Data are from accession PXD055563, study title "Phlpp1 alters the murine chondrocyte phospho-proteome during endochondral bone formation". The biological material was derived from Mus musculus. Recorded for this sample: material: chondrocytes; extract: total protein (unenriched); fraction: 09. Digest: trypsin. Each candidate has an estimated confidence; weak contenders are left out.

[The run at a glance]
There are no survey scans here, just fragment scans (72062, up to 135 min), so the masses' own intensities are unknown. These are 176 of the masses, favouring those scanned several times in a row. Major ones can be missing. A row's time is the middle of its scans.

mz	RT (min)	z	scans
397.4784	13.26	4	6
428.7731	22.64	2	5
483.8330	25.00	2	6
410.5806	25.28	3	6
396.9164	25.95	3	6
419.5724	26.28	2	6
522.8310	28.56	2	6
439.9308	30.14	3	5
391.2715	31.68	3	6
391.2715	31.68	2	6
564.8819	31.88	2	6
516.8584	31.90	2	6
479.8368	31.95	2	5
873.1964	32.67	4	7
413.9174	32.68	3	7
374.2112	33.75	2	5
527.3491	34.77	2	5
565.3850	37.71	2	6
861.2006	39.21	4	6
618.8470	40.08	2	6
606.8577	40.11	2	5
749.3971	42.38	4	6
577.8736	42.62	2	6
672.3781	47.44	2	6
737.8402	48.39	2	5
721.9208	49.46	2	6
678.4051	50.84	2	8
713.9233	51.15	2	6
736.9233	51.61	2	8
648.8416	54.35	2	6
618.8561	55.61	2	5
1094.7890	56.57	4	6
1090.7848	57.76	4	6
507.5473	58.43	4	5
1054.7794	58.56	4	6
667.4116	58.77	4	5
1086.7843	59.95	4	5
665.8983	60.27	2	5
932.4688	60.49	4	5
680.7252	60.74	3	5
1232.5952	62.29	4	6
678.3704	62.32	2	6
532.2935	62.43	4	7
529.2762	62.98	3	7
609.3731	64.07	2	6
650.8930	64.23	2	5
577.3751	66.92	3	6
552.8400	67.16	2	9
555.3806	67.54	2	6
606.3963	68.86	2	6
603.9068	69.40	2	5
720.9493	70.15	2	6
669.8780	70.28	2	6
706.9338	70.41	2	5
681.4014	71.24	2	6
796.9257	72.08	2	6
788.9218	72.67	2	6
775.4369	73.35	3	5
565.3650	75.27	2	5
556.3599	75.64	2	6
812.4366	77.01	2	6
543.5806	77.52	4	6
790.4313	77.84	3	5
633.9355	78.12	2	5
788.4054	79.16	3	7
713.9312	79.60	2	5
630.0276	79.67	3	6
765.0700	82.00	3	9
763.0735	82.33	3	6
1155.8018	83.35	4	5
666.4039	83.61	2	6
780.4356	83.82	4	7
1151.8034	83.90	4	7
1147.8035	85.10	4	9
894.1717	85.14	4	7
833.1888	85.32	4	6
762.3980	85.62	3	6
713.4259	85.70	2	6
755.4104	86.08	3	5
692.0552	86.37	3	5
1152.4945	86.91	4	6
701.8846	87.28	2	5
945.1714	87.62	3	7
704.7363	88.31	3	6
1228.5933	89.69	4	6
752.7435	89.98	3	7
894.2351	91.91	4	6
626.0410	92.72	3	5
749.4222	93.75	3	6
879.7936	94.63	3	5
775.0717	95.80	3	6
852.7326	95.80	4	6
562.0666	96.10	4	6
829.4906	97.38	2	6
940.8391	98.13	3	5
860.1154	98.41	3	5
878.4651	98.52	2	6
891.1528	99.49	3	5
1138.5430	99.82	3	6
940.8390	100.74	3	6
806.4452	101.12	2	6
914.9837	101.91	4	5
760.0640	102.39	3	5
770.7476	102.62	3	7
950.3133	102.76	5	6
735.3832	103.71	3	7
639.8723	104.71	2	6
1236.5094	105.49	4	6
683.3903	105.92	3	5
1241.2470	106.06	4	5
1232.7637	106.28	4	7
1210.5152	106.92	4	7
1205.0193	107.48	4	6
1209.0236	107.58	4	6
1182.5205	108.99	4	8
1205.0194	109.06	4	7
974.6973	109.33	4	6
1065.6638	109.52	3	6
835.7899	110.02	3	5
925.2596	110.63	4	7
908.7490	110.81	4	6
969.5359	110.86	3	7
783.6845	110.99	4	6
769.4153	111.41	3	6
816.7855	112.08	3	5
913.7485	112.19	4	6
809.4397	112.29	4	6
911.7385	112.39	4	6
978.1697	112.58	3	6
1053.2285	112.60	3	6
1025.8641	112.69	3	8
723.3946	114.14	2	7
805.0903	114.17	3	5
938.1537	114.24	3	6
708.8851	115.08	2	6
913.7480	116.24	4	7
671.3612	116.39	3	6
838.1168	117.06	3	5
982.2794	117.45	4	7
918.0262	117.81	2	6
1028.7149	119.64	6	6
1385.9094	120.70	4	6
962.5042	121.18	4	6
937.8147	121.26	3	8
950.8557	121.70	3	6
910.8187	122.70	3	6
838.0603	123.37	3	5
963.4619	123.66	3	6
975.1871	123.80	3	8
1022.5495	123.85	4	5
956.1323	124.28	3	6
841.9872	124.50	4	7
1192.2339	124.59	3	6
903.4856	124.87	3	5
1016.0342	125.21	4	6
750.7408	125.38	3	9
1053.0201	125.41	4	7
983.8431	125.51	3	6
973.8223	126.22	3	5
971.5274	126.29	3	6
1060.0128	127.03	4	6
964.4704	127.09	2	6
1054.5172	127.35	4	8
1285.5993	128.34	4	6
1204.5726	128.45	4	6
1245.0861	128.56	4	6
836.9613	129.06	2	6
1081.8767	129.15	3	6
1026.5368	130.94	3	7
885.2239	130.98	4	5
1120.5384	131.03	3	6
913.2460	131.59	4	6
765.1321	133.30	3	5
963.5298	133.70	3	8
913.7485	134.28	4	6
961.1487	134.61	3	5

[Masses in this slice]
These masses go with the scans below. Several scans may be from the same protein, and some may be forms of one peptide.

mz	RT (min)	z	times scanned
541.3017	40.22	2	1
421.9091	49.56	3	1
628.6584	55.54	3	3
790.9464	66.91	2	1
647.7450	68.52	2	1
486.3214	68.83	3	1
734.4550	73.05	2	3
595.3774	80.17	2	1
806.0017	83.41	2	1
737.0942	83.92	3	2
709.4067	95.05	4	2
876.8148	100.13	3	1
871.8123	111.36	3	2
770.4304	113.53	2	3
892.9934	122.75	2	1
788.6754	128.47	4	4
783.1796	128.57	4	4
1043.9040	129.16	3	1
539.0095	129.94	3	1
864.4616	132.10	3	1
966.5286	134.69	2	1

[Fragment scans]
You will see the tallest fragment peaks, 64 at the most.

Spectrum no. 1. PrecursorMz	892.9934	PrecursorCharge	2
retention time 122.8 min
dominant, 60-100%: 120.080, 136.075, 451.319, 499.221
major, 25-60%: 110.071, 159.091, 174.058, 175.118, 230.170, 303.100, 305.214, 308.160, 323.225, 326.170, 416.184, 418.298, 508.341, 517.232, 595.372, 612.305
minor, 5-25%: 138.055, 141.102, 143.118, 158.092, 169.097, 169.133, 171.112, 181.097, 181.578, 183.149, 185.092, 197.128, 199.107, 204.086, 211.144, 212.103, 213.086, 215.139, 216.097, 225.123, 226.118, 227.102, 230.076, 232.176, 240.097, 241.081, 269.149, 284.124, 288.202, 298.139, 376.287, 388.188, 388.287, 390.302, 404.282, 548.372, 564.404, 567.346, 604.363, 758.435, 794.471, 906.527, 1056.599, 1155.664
Candidate sequences:
1) [Acetyl]-MELTLVGLQYSGK[TMTpro] (99%)
Peak assignments:
Imm-Y	136.075
b(1)	174.058
b(2)	303.100
whole tag	305.214
a(3)	388.188
b(3)	416.184
y(1)	451.319
b(4)-H2O	499.221
y(2)	508.341
b(4)	517.232
y(3)	595.372
b(5)-H2O	612.305
y(4)	758.435
y(7)	1056.599
y(8)	1155.664

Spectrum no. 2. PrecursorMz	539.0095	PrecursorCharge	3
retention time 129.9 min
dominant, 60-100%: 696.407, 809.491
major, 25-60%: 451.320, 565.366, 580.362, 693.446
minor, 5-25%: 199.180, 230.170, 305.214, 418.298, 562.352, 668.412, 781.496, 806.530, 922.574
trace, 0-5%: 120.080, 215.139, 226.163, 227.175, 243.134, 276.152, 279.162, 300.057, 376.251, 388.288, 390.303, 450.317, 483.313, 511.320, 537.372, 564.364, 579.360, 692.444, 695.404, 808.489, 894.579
Candidate sequences:
1) [TMTpro]-LFMLLLEK[TMTpro] (99%)
Peak assignments:
Imm-F	120.080
internal LL-CO	199.180
internal LE-CO	215.139
y(1)(2+)	226.163
internal LL	227.175
internal LE	243.134
whole tag	305.214
a(1)	390.303
b(1)	418.298
y(1)	451.320
a(2)	537.372
y(2)-H2O	562.352
b(2)	565.366
y(2)	580.362
a(3)	668.412
y(3)	693.446
b(3)	696.407
a(4)	781.496
y(4)	806.530
b(4)	809.491
a(5)	894.579
b(5)	922.574

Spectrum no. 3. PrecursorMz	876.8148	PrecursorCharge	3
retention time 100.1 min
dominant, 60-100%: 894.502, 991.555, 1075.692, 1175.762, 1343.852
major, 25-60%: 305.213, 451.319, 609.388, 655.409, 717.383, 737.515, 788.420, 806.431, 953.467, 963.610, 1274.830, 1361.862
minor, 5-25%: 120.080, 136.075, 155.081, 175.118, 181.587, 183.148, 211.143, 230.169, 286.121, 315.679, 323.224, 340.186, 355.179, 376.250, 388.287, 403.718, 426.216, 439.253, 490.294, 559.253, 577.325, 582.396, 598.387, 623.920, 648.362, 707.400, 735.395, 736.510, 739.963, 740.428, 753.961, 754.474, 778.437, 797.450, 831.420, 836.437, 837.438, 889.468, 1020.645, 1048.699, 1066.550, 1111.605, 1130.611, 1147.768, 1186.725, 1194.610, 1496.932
Candidate sequences:
1) [TMTpro]-AGGSASAM[Oxidation]LQPLLDNQVGFK[TMTpro] (99%)
Peak assignments:
Imm-F	120.080
whole tag	305.213
b(1)	376.250
internal PLLD	439.253
y(1)	451.319
b(3)	490.294
b(4)	577.325
y(2)	598.387
b(5)	648.362
y(3)	655.409
a(6)	707.400
b(6)-H2O	717.383
b(6)	735.395
y(4)	754.474
a(7)	778.437
b(7)-H2O	788.420
b(7)	806.431
b(8)-CH4SO	889.468
b(8)	953.467
b(9)	1066.550
y(7)	1111.605
b(10)-CH4SO	1130.611
b(10)	1194.610

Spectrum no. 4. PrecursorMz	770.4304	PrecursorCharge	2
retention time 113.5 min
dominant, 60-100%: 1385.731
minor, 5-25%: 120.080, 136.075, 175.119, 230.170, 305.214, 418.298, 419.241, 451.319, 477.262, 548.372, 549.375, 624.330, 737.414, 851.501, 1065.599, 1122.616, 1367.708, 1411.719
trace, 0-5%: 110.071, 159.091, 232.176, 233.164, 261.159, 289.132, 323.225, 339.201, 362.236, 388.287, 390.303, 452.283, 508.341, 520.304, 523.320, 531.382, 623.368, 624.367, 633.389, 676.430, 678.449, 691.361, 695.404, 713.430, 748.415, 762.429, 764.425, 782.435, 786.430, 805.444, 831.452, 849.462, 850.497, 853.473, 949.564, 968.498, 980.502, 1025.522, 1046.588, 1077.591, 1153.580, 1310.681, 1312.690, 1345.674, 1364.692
Candidate sequences:
1) [TMTpro]-GDFILVGDLMR (99%)
Peak assignments:
Imm-F	120.080
y(1)	175.119
y(2)-NH3	289.132
whole tag	305.214
b(1)	362.236
y(3)	419.241
b(2)	477.262
b(3)	624.330
b(4)	737.414
b(5)	850.497
b(6)	949.564

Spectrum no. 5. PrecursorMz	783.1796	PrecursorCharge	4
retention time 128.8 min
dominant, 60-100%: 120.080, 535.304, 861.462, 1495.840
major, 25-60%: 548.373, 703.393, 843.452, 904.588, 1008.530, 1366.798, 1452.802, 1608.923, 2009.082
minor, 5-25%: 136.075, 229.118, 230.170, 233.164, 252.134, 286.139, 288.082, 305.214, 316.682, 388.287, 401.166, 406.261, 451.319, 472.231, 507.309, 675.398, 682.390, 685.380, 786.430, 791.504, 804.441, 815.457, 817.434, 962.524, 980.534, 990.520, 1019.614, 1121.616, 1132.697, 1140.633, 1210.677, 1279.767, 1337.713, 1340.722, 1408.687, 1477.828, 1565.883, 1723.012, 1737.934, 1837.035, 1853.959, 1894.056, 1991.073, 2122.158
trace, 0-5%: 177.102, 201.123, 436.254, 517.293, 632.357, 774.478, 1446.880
Candidate sequences:
1) [TMTpro]-TEPATGFIDGDLIESFLDISRPK[TMTpro] (99%)
Peak assignments:
Imm-F	120.080
internal IS	201.123
internal ID	229.118
internal IDG	286.139
internal DGD	288.082
whole tag	305.214
internal IDGD	401.166
b(1)	406.261
y(1)	451.319
a(2)	507.309
b(2)-H2O	517.293
b(2)	535.304
y(2)	548.373
b(3)	632.357
a(4)	675.398
b(4)-H2O	685.380
b(4)	703.393
y(4)-NH3	774.478
b(5)-H2O	786.430
y(4)	791.504
b(5)	804.441
b(6)-H2O	843.452
b(6)	861.462
y(5)	904.588
a(7)	980.534
b(7)-H2O	990.520
b(7)	1008.530
y(6)	1019.614
b(8)	1121.616
y(7)	1132.697
y(8)	1279.767
y(9)	1366.798
b(11)	1408.687
y(10)-H2O	1477.828
y(10)	1495.840
y(11)	1608.923
y(13)	1837.035
y(14)	1894.056
y(15)-H2O	1991.073
y(15)	2009.082
y(16)	2122.158

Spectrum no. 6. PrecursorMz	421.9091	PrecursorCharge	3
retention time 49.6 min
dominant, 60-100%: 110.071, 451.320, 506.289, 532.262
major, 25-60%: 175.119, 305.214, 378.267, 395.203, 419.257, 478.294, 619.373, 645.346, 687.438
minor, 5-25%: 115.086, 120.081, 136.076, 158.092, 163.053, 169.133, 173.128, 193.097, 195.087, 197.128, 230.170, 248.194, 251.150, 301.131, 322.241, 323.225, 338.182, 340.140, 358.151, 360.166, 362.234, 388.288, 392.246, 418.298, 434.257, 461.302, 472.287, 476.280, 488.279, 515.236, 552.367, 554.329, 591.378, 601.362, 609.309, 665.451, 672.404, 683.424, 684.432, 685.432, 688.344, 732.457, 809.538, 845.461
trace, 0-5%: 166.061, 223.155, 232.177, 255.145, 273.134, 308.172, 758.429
Candidate sequences:
1) [TMTpro]-NSLLHGYR (99%)
Peak assignments:
Imm-H	110.071
Imm-Y	136.076
y(1)-NH3	158.092
y(1)	175.119
internal HG	195.087
internal LH-CO	223.155
internal LH	251.150
whole tag	305.214
internal LHG	308.172
y(2)	338.182
internal HGY	358.151
y(3)	395.203
b(1)	419.257
a(2)	478.294
b(2)-H2O	488.279
b(2)	506.289
y(4)-NH3	515.236
y(4)	532.262
a(3)	591.378
b(3)-H2O	601.362
b(3)	619.373
y(5)	645.346
b(4)	732.457
y(6)	758.429
y(7)	845.461

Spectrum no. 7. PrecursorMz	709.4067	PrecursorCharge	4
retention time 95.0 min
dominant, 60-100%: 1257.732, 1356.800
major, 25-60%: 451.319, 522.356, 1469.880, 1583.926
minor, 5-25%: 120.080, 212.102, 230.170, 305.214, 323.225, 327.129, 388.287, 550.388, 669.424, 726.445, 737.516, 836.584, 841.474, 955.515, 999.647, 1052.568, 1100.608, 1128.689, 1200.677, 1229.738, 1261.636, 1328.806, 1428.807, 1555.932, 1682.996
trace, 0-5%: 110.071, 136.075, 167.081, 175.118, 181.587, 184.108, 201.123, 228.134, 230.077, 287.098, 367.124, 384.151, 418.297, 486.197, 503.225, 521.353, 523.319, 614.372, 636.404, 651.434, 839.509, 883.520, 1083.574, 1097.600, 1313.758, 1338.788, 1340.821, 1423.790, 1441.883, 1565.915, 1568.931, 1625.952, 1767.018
Candidate sequences:
1) [TMTpro]-AALRPTDVVLEVGPGTGNMTVK[TMTpro] at M+1 (80%)
2) [TMTpro]-AALRPTDVVLEVGPGTGN[Deamidated]MTVK[TMTpro] (10%)
Peak assignments for the first candidate:
whole tag	305.214
y(1)	451.319
y(2)	550.388
b(9)(2+)	614.372
y(3)	651.434
b(19)-NH3(2+)	1083.574
b(10)	1340.821
b(12)	1568.931
b(13)	1625.952

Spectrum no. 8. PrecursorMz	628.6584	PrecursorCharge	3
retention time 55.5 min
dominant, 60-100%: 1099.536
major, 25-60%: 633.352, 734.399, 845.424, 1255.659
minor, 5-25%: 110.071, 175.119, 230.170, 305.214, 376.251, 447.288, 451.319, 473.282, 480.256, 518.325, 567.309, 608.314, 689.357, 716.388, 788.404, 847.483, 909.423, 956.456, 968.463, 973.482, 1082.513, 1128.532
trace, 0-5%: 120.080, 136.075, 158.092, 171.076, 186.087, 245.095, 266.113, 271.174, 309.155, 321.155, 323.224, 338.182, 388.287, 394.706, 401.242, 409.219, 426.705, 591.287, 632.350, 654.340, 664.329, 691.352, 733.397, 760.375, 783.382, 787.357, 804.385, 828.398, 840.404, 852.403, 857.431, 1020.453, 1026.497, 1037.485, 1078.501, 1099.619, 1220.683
Candidate sequences:
1) [TMTpro]-AAADTLQGPM[Oxidation]QAAYR (99%)
Peak assignments:
Imm-Y	136.075
y(1)-NH3	158.092
y(1)	175.119
whole tag	305.214
y(2)-NH3	321.155
y(2)	338.182
b(1)	376.251
y(7)-CH4SO(2+)	394.706
y(3)	409.219
y(7)(2+)	426.705
b(2)	447.288
y(4)	480.256
b(3)	518.325
y(5)-NH3	591.287
y(5)	608.314
b(4)	633.352
y(6)-CH4SO	691.352
b(5)-H2O	716.388
b(5)	734.399
y(7)-CH4SO	788.404
y(8)-CH4SO	845.424
b(6)	847.483
y(7)	852.403
y(8)	909.423
y(9)-CH4SO	973.482
y(9)-NH3	1020.453
y(9)	1037.485
Probably mixed in: [TMTpro]-FDSEGQLR, 2+, precursor 628.33. Ions: y(4) 473.282, b(2) 567.309, b(3) 654.340, y(6) 689.357, b(4) 783.382, y(7) 804.385, b(5) 840.404, b(6) 968.463

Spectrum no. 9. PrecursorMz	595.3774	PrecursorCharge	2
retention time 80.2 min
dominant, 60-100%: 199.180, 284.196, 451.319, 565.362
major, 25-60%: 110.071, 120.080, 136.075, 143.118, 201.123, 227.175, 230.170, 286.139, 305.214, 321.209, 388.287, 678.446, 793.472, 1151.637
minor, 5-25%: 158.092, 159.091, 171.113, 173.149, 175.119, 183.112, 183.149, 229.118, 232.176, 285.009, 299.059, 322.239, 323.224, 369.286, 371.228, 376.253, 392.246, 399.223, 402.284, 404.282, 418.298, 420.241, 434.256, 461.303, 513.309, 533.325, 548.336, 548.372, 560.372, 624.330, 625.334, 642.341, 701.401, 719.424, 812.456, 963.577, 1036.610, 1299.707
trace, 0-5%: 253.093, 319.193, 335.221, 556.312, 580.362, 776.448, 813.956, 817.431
Candidate sequences:
1) IIGIDINK[TMTpro] (99%)
Peak assignments:
internal IG-CO	143.118
internal IG	171.113
a(2)	199.180
internal ID-CO	201.123
b(2)	227.175
internal ID	229.118
b(3)	284.196
internal GID	286.139
whole tag	305.214
internal IGID	399.223
y(1)	451.319
y(2)-NH3	548.336
y(2)	565.362
y(3)	678.446
y(4)-NH3	776.448
y(4)	793.472
y(6)	963.577

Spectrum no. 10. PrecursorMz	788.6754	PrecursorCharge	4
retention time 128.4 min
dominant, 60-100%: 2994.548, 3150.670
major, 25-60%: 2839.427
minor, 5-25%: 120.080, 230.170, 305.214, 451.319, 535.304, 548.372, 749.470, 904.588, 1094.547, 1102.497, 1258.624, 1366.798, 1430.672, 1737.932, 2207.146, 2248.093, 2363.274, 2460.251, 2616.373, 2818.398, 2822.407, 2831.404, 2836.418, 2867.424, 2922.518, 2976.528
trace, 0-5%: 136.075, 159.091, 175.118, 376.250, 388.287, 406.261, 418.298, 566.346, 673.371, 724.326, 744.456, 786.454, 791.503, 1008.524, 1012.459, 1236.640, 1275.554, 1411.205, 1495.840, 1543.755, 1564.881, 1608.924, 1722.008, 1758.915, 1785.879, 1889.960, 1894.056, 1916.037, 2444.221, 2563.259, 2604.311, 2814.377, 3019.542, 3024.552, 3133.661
Compared with scan 5, this peptide measures about 21.98 Da heavier. Shared peaks include scan 5's y(1), y(2), y(4), y(5), y(9), y(10), y(11) and y(14). Shifted by that mass: that scan's b(11) to 1430.672.
Candidate sequences:
1) [TMTpro]-TEPATGFIDGDLIESFLDISRPK[TMTpro], carrying a sodium ion in place of a proton (+21.982 Da) at an undetermined site (90%)
Peak assignments:
Imm-F	120.080
whole tag	305.214
b(1)	406.261
y(1)	451.319
b(2)	535.304
y(2)	548.372
y(4)	791.503
y(5)	904.588
b(7)	1008.524
b(9)	1258.624
y(9)	1366.798
b(11)	1430.672
y(10)	1495.840
b(12)	1543.755
y(11)	1608.924
y(12)	1722.008
b(14)	1785.879
y(14)	1894.056
b(18)	2248.093
b(21)	2604.311

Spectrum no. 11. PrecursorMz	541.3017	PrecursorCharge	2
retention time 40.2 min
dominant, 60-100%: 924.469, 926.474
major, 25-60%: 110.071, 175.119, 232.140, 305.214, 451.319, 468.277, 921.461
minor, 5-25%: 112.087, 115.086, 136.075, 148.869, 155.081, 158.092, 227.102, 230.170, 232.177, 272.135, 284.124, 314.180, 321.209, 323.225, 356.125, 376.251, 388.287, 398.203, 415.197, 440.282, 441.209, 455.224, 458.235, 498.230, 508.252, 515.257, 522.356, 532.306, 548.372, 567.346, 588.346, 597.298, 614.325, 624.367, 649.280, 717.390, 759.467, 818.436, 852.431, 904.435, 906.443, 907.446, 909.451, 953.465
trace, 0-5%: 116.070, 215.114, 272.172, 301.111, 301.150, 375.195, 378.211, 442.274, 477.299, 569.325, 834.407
Candidate sequences:
1) [TMTpro]-YVGPEGR (99%)
Peak assignments:
Imm-R-NH3	112.087
Imm-Y	136.075
y(1)-NH3	158.092
y(1)	175.119
y(2)-NH3	215.114
y(2)	232.140
internal GPE	284.124
whole tag	305.214
a(1)	440.282
y(4)-NH3	441.209
y(4)	458.235
b(1)	468.277
y(5)-NH3	498.230
y(5)	515.257
b(2)	567.346
y(6)-NH3	597.298
y(6)	614.325
b(3)	624.367

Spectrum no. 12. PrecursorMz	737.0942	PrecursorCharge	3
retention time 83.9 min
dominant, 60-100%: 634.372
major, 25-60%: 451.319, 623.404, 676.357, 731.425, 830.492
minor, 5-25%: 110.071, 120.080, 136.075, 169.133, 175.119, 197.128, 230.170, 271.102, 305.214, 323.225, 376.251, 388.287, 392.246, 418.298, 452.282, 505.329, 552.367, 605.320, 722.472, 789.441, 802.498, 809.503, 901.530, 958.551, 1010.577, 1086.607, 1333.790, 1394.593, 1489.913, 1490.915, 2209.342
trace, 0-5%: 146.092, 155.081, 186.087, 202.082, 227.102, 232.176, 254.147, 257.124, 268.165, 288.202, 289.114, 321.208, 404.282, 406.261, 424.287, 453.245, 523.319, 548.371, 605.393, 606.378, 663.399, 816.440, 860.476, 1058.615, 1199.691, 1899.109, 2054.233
Candidate sequences:
1) [TMTpro]-SLEPVAGQLSNSVATK[TMTpro] (99%)
Peak assignments:
internal PV-CO	169.133
internal GQ	186.087
internal PV	197.128
internal SN	202.082
internal EP	227.102
internal AGQ	257.124
internal PVA	268.165
internal SNS-H2O	271.102
internal SNS	289.114
whole tag	305.214
b(1)	392.246
y(1)	451.319
internal PVAGQ	453.245
b(2)	505.329
y(2)	552.367
y(3)-H2O	605.393
a(3)	606.378
y(3)	623.404
b(3)	634.372
y(4)	722.472
b(4)	731.425
a(5)	802.498
y(5)	809.503
b(5)	830.492
b(6)	901.530
b(7)	958.551
y(7)	1010.577
a(8)	1058.615
b(8)	1086.607
b(9)	1199.691

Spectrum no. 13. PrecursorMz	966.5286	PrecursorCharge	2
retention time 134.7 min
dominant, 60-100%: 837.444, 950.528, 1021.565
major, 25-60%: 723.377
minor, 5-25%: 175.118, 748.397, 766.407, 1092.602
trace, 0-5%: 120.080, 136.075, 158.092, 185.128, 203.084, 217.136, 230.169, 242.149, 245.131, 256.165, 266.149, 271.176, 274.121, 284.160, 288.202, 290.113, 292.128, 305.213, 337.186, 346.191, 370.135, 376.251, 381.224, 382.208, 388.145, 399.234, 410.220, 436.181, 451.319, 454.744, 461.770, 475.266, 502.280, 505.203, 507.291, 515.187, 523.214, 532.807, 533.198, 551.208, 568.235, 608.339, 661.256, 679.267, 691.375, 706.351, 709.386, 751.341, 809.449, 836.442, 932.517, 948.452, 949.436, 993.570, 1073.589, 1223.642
Candidate sequences:
1) [TMTpro]-AMTTGAIAAMLSTILY (99%)
Peak assignments:
Imm-Y	136.075
internal AI	185.128
internal AM	203.084
internal ML-CO	217.136
internal GAI	242.149
internal ML	245.131
internal AIA	256.165
internal AAM	274.121
whole tag	305.213
b(1)	376.251
b(2)	507.291
b(3)	608.339
b(4)-H2O	691.375
b(4)	709.386
b(5)-H2O	748.397
b(5)	766.407
a(6)	809.449
b(6)	837.444
b(7)-H2O	932.517
b(7)	950.528
a(8)	993.570
b(8)	1021.565
b(9)	1092.602
b(10)	1223.642

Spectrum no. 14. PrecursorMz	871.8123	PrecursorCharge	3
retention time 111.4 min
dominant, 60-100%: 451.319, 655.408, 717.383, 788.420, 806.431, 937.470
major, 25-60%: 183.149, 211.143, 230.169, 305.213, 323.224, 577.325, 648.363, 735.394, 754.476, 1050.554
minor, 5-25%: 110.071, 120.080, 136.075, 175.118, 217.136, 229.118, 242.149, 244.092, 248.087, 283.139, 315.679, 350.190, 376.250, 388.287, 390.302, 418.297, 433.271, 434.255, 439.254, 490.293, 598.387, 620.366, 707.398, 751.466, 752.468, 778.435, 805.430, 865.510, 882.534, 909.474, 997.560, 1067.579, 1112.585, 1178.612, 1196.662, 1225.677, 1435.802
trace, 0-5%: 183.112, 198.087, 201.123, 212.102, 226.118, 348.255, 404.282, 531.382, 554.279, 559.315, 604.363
Compared with scan 3, the neutral mass is about 15.01 Da lighter. The peaks in common include scan 3's b(4), b(5), b(6), b(7), y(1), y(2), y(3) and y(4).
Candidate sequences:
1) [TMTpro]-AGGSASAMLQPLLDN[Deamidated]QVGFK[TMTpro] (99%)
Peak assignments:
Imm-F	120.080
internal PL-CO	183.149
internal LD-CO	201.123
internal PL	211.143
internal QP	226.118
internal LD	229.118
internal LQ	242.149
internal N[Deamidated]Q	244.092
whole tag	305.213
a(1)	348.255
b(1)	376.250
b(2)	433.271
internal PLLD	439.254
y(1)	451.319
b(3)	490.293
internal PLLDN[Deamidated]	554.279
b(4)-H2O	559.315
b(4)	577.325
y(2)	598.387
a(5)	620.366
b(5)	648.363
y(3)	655.408
a(6)	707.398
b(6)-H2O	717.383
b(6)	735.394
y(4)	754.476
a(7)	778.435
b(7)-H2O	788.420
b(7)	806.431
y(5)-NH3	865.510
y(5)	882.534
a(8)	909.474
b(8)	937.470
y(6)	997.560
b(9)	1050.554
y(7)	1112.585
b(10)	1178.612
y(8)	1225.677
y(10)	1435.802

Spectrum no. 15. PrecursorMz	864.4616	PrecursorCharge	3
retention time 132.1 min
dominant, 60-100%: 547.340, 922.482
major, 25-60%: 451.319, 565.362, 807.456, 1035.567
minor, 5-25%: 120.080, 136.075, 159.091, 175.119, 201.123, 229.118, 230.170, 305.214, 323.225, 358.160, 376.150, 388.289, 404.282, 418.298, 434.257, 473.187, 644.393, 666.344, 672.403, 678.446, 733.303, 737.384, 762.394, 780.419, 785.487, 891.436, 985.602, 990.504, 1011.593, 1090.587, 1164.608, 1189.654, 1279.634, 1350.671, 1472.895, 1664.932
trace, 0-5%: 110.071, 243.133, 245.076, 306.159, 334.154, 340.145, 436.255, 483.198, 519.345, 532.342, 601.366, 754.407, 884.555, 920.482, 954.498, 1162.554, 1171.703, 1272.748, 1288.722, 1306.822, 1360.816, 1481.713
Candidate sequences:
1) [TMTpro]-ELPYDLEDAMVFWINK[TMTpro] (99%)
Peak assignments:
Imm-F	120.080
Imm-Y	136.075
Imm-W	159.091
internal DL-CO	201.123
internal DL	229.118
internal LE	243.133
internal ED	245.076
whole tag	305.214
internal FW-CO	306.159
internal FW	334.154
internal DLE	358.160
internal PYD	376.150
b(1)	434.257
y(1)	451.319
internal DLED	473.187
a(2)	519.345
b(2)	547.340
y(2)	565.362
b(3)	644.393
y(3)	678.446
internal PYDLED	733.303
b(4)	807.456
b(5)	922.482
y(5)	1011.593
b(6)	1035.567
b(7)	1164.608
b(8)	1279.634
b(9)	1350.671
b(10)	1481.713

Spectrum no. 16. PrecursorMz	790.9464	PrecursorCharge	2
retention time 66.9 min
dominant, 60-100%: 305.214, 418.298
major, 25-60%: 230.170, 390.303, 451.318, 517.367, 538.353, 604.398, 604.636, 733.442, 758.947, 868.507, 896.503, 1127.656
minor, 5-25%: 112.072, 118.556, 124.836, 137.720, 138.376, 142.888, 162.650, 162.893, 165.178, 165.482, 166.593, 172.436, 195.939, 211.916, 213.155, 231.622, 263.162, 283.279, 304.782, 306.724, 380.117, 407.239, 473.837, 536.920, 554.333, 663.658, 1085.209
Candidate sequences:
1) [TMTpro]-LVSEYM[Oxidation]SK[TMTpro] (99%)
Peak assignments:
whole tag	305.214
a(1)	390.303
b(1)	418.298
y(1)	451.318
b(2)	517.367
y(2)	538.353
b(3)	604.398
b(4)	733.442
precursor-CH4SO(2+)	758.947
a(5)	868.507
b(5)	896.503

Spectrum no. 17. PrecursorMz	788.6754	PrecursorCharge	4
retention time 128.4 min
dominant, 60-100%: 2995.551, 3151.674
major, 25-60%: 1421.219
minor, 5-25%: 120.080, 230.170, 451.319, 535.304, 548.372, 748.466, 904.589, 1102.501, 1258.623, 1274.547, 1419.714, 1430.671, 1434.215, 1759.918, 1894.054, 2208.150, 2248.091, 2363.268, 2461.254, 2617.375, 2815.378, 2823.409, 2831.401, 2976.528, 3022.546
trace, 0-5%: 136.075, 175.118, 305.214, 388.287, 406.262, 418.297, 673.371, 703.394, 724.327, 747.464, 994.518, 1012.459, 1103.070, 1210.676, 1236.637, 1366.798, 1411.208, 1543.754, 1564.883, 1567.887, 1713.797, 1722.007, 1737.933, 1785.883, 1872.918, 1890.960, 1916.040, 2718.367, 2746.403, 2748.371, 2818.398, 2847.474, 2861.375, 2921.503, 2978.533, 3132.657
The same precursor as scan 10 and at about the same time. The peaks in common include scan 10's b(14), b(18), y(1), y(2), y(5), y(9), y(12) and y(14).
Candidate sequences:
1) [TMTpro]-TEPATGFIDGDLIESFLDISRPK[TMTpro], carrying a sodium ion in place of a proton (+21.982 Da) at an undetermined site (90%)
Peak assignments:
Imm-F	120.080
whole tag	305.214
b(1)	406.262
y(1)	451.319
b(2)	535.304
y(2)	548.372
b(4)	703.394
y(5)	904.589
b(9)	1258.623
y(9)	1366.798
b(11)	1430.671
b(12)	1543.754
y(12)	1722.007
b(14)	1785.883
b(15)	1872.918
y(14)	1894.054
b(18)	2248.091
y(21)	2617.375
y(22)	2746.403
precursor	3151.674

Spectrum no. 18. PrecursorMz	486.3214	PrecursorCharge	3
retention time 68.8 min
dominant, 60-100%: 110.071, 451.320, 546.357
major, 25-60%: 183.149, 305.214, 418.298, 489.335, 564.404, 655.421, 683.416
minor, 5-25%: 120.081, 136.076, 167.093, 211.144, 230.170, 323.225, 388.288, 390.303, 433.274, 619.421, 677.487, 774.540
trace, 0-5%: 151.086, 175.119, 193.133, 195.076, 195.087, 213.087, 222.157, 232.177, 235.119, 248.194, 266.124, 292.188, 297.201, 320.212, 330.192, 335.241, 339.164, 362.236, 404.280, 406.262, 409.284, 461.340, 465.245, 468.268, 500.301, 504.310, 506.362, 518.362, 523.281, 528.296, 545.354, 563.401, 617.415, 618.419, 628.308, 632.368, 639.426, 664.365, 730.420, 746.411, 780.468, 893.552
Candidate sequences:
1) [TMTpro]-LAGHPLLK[TMTpro] (99%)
Peak assignments:
Imm-H	110.071
internal GH-CO	167.093
internal PL-CO	183.149
internal GH	195.087
internal PL	211.144
internal HP	235.119
internal AGH	266.124
whole tag	305.214
a(1)	390.303
b(1)	418.298
y(1)	451.320
a(2)	461.340
b(2)	489.335
a(3)	518.362
b(3)	546.357
y(2)	564.404
a(4)	655.421
y(3)	677.487
b(4)	683.416
y(4)	774.540
b(5)	780.468
b(6)	893.552

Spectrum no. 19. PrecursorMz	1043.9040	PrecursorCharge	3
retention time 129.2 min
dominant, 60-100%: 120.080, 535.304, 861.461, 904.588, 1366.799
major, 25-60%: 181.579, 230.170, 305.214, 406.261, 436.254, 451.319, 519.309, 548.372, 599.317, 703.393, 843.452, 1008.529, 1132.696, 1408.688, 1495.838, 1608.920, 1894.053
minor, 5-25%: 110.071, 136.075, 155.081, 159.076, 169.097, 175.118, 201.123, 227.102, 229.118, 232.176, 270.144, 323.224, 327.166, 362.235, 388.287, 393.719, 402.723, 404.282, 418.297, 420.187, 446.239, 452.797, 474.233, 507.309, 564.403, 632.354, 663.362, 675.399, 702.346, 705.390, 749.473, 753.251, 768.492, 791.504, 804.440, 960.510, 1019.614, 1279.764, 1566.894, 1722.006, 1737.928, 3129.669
Same neutral mass as scan 5, at another charge and at about the same time. The peaks in common include scan 5's y(5), y(6), y(7), y(8), y(9), y(10), y(11) and y(14).
Candidate sequences:
1) [TMTpro]-TEPATGFIDGDLIESFLDISRPK[TMTpro] (99%)
Peak assignments:
Imm-F	120.080
internal TG	159.076
internal PA	169.097
internal IS	201.123
internal EP	227.102
internal ID	229.118
internal PAT	270.144
whole tag	305.214
internal PATG	327.166
b(1)	406.261
y(1)	451.319
y(5)(2+)	452.797
internal PATGF	474.233
a(2)	507.309
b(2)	535.304
y(2)	548.372
b(3)	632.354
a(4)	675.399
b(4)	703.393
y(4)	791.504
b(5)	804.440
b(6)-H2O	843.452
b(6)	861.461
y(5)	904.588
b(7)	1008.529
y(6)	1019.614
y(7)	1132.696
y(8)	1279.764
y(9)	1366.799
b(11)	1408.688
y(10)	1495.838
y(11)	1608.920
y(12)	1722.006
y(14)	1894.053
precursor	3129.669

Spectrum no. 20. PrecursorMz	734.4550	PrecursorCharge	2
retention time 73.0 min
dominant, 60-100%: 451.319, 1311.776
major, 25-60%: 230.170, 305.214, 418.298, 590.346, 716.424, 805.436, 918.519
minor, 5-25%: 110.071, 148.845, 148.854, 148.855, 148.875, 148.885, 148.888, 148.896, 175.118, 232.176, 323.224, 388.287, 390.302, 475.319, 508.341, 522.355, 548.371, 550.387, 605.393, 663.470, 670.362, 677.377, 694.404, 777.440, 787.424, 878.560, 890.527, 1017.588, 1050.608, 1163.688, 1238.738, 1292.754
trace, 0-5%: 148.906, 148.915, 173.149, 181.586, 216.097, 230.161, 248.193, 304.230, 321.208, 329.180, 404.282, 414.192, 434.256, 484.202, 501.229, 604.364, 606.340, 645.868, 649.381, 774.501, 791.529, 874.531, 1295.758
Candidate sequences:
1) [TMTpro]-LGDSQLVK[TMTpro] (99%)
Peak assignments:
internal SQ	216.097
whole tag	305.214
internal SQL	329.180
a(1)	390.302
b(1)	418.298
y(1)	451.319
b(2)	475.319
y(2)	550.387
b(3)	590.346
a(4)	649.381
y(3)	663.470
b(4)	677.377
y(4)-NH3	774.501
a(5)	777.440
b(5)-H2O	787.424
y(4)	791.529
b(5)	805.436
y(5)	878.560
a(6)	890.527
b(6)	918.519
b(7)	1017.588
y(7)	1050.608

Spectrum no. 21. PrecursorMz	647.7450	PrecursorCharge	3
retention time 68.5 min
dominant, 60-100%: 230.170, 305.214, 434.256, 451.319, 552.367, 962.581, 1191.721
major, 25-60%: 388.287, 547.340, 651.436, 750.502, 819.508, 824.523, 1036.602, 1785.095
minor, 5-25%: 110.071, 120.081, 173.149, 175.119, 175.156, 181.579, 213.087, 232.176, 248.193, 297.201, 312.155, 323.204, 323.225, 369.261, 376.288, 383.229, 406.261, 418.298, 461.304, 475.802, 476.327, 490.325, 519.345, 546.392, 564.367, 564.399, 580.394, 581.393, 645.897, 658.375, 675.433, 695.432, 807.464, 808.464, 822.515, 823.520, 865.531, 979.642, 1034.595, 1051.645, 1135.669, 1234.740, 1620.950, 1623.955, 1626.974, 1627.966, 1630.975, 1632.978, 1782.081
Candidate sequences:
1) [TMTpro]-ELK[TMTpro]PDVVTK[TMTpro] (99%)
Peak assignments:
whole tag	305.214
internal PDV	312.155
a(1)	406.261
b(1)	434.256
y(1)	451.319
b(3)(2+)	490.325
a(2)	519.345
b(2)	547.340
y(2)	552.367
b(6)(2+)	645.897
y(3)	651.436
b(7)(2+)	695.432
y(4)	750.502
y(5)	865.531
y(6)	962.581
b(3)	979.642
b(5)	1191.721

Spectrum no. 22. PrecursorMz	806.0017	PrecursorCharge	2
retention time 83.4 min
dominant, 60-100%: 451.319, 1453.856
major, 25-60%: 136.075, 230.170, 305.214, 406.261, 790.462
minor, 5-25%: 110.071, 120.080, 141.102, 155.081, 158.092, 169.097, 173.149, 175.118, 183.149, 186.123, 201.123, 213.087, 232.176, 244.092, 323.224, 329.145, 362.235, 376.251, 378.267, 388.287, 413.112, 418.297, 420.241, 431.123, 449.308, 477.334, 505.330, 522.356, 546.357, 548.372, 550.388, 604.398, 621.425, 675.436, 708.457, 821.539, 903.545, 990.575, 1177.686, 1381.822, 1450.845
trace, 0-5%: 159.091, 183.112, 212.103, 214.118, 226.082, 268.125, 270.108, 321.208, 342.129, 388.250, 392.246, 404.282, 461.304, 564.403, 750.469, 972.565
Candidate sequences:
1) [TMTpro]-TVVADISVAK[TMTpro] (99%)
Peak assignments:
whole tag	305.214
a(1)	378.267
b(1)	406.261
y(1)	451.319
a(2)	477.334
b(2)	505.330
y(2)	522.356
b(3)	604.398
y(3)	621.425
b(4)	675.436
y(4)	708.457
b(5)	790.462
y(5)	821.539
b(6)	903.545
b(7)-H2O	972.565
b(7)	990.575

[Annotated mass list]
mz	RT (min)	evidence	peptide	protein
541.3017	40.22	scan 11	[TMTpro]-YVGPEGR	Tbc1d17
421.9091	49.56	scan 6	[TMTpro]-NSLLHGYR	Tbc1d17
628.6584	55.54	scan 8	[TMTpro]-AAADTLQGPM[Oxidation]QAAYR	Edc4
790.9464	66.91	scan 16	[TMTpro]-LVSEYM[Oxidation]SK[TMTpro]	Adh5
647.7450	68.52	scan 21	[TMTpro]-ELK[TMTpro]PDVVTK[TMTpro]	Srfbp1
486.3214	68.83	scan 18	[TMTpro]-LAGHPLLK[TMTpro]	Srfbp1
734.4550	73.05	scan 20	[TMTpro]-LGDSQLVK[TMTpro]	Ddb1
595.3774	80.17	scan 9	IIGIDINK[TMTpro]	Adh5 (or a close relative)
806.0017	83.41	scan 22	[TMTpro]-TVVADISVAK[TMTpro]	Adh5
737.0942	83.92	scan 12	[TMTpro]-SLEPVAGQLSNSVATK[TMTpro]	Edc4
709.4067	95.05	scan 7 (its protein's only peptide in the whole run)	[TMTpro]-AALRPTDVVLEVGPGTGNMTVK[TMTpro] at M+1 (uncertain)	Dimt1 (rests on one peptide)
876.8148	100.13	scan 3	[TMTpro]-AGGSASAM[Oxidation]LQPLLDNQVGFK[TMTpro]	Psmb1
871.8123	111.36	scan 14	[TMTpro]-AGGSASAMLQPLLDN[Deamidated]QVGFK[TMTpro]	Psmb1
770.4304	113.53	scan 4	[TMTpro]-GDFILVGDLMR	Ddb1
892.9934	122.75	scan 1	[Acetyl]-MELTLVGLQYSGK[TMTpro]	Arl8a (or a close relative)
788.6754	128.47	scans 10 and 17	[TMTpro]-TEPATGFIDGDLIESFLDISRPK[TMTpro], carrying a sodium ion in place of a proton (+21.982 Da) at an undetermined site	Ddb1
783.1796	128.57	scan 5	[TMTpro]-TEPATGFIDGDLIESFLDISRPK[TMTpro]	Ddb1
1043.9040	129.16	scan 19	[TMTpro]-TEPATGFIDGDLIESFLDISRPK[TMTpro]	Ddb1
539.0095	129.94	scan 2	[TMTpro]-LFMLLLEK[TMTpro]	Ddb1
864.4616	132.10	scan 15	[TMTpro]-ELPYDLEDAMVFWINK[TMTpro]	Camsap1
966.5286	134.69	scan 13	[TMTpro]-AMTTGAIAAMLSTILY	Psmb1

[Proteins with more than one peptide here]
- Scans 2, 4, 5, 10, 17, 19 and 20: 4 peptides of DNA damage-binding protein 1 (Ddb1, Q3U1J4). These scans cover residues 280-287, 328-335, 918-928 and 1082-1104 of its 1140 residues.
- Scans 3, 13 and 14: 2 peptides of Proteasome subunit beta type-1 (Psmb1, O09061). These scans cover residues 109-124 and 164-183 of its 240 residues.
- Scans 6 and 11: 2 peptides of TBC1 domain family member 17 (Tbc1d17, Q8BYH7). These scans cover residues 289-295 and 365-372 of its 645 residues.
- Scans 8 and 12: 2 peptides of Enhancer of mRNA-decapping protein 4 (Edc4, Q3UJB9). These scans cover residues 1063-1078 and 1106-1120 of its 1406 residues.
- Scans 9, 16 and 22: 3 peptides of Alcohol dehydrogenase class-3 (Adh5, P28474). These scans cover residues 150-159, 219-226 and 331-338 of its 374 residues. 1 of the peptides could also come from a close relative.
- Scans 18 and 21: 2 peptides of Serum response factor-binding protein 1 (Srfbp1, Q9CZ91). These scans cover residues 77-85 and 113-120 of its 441 residues.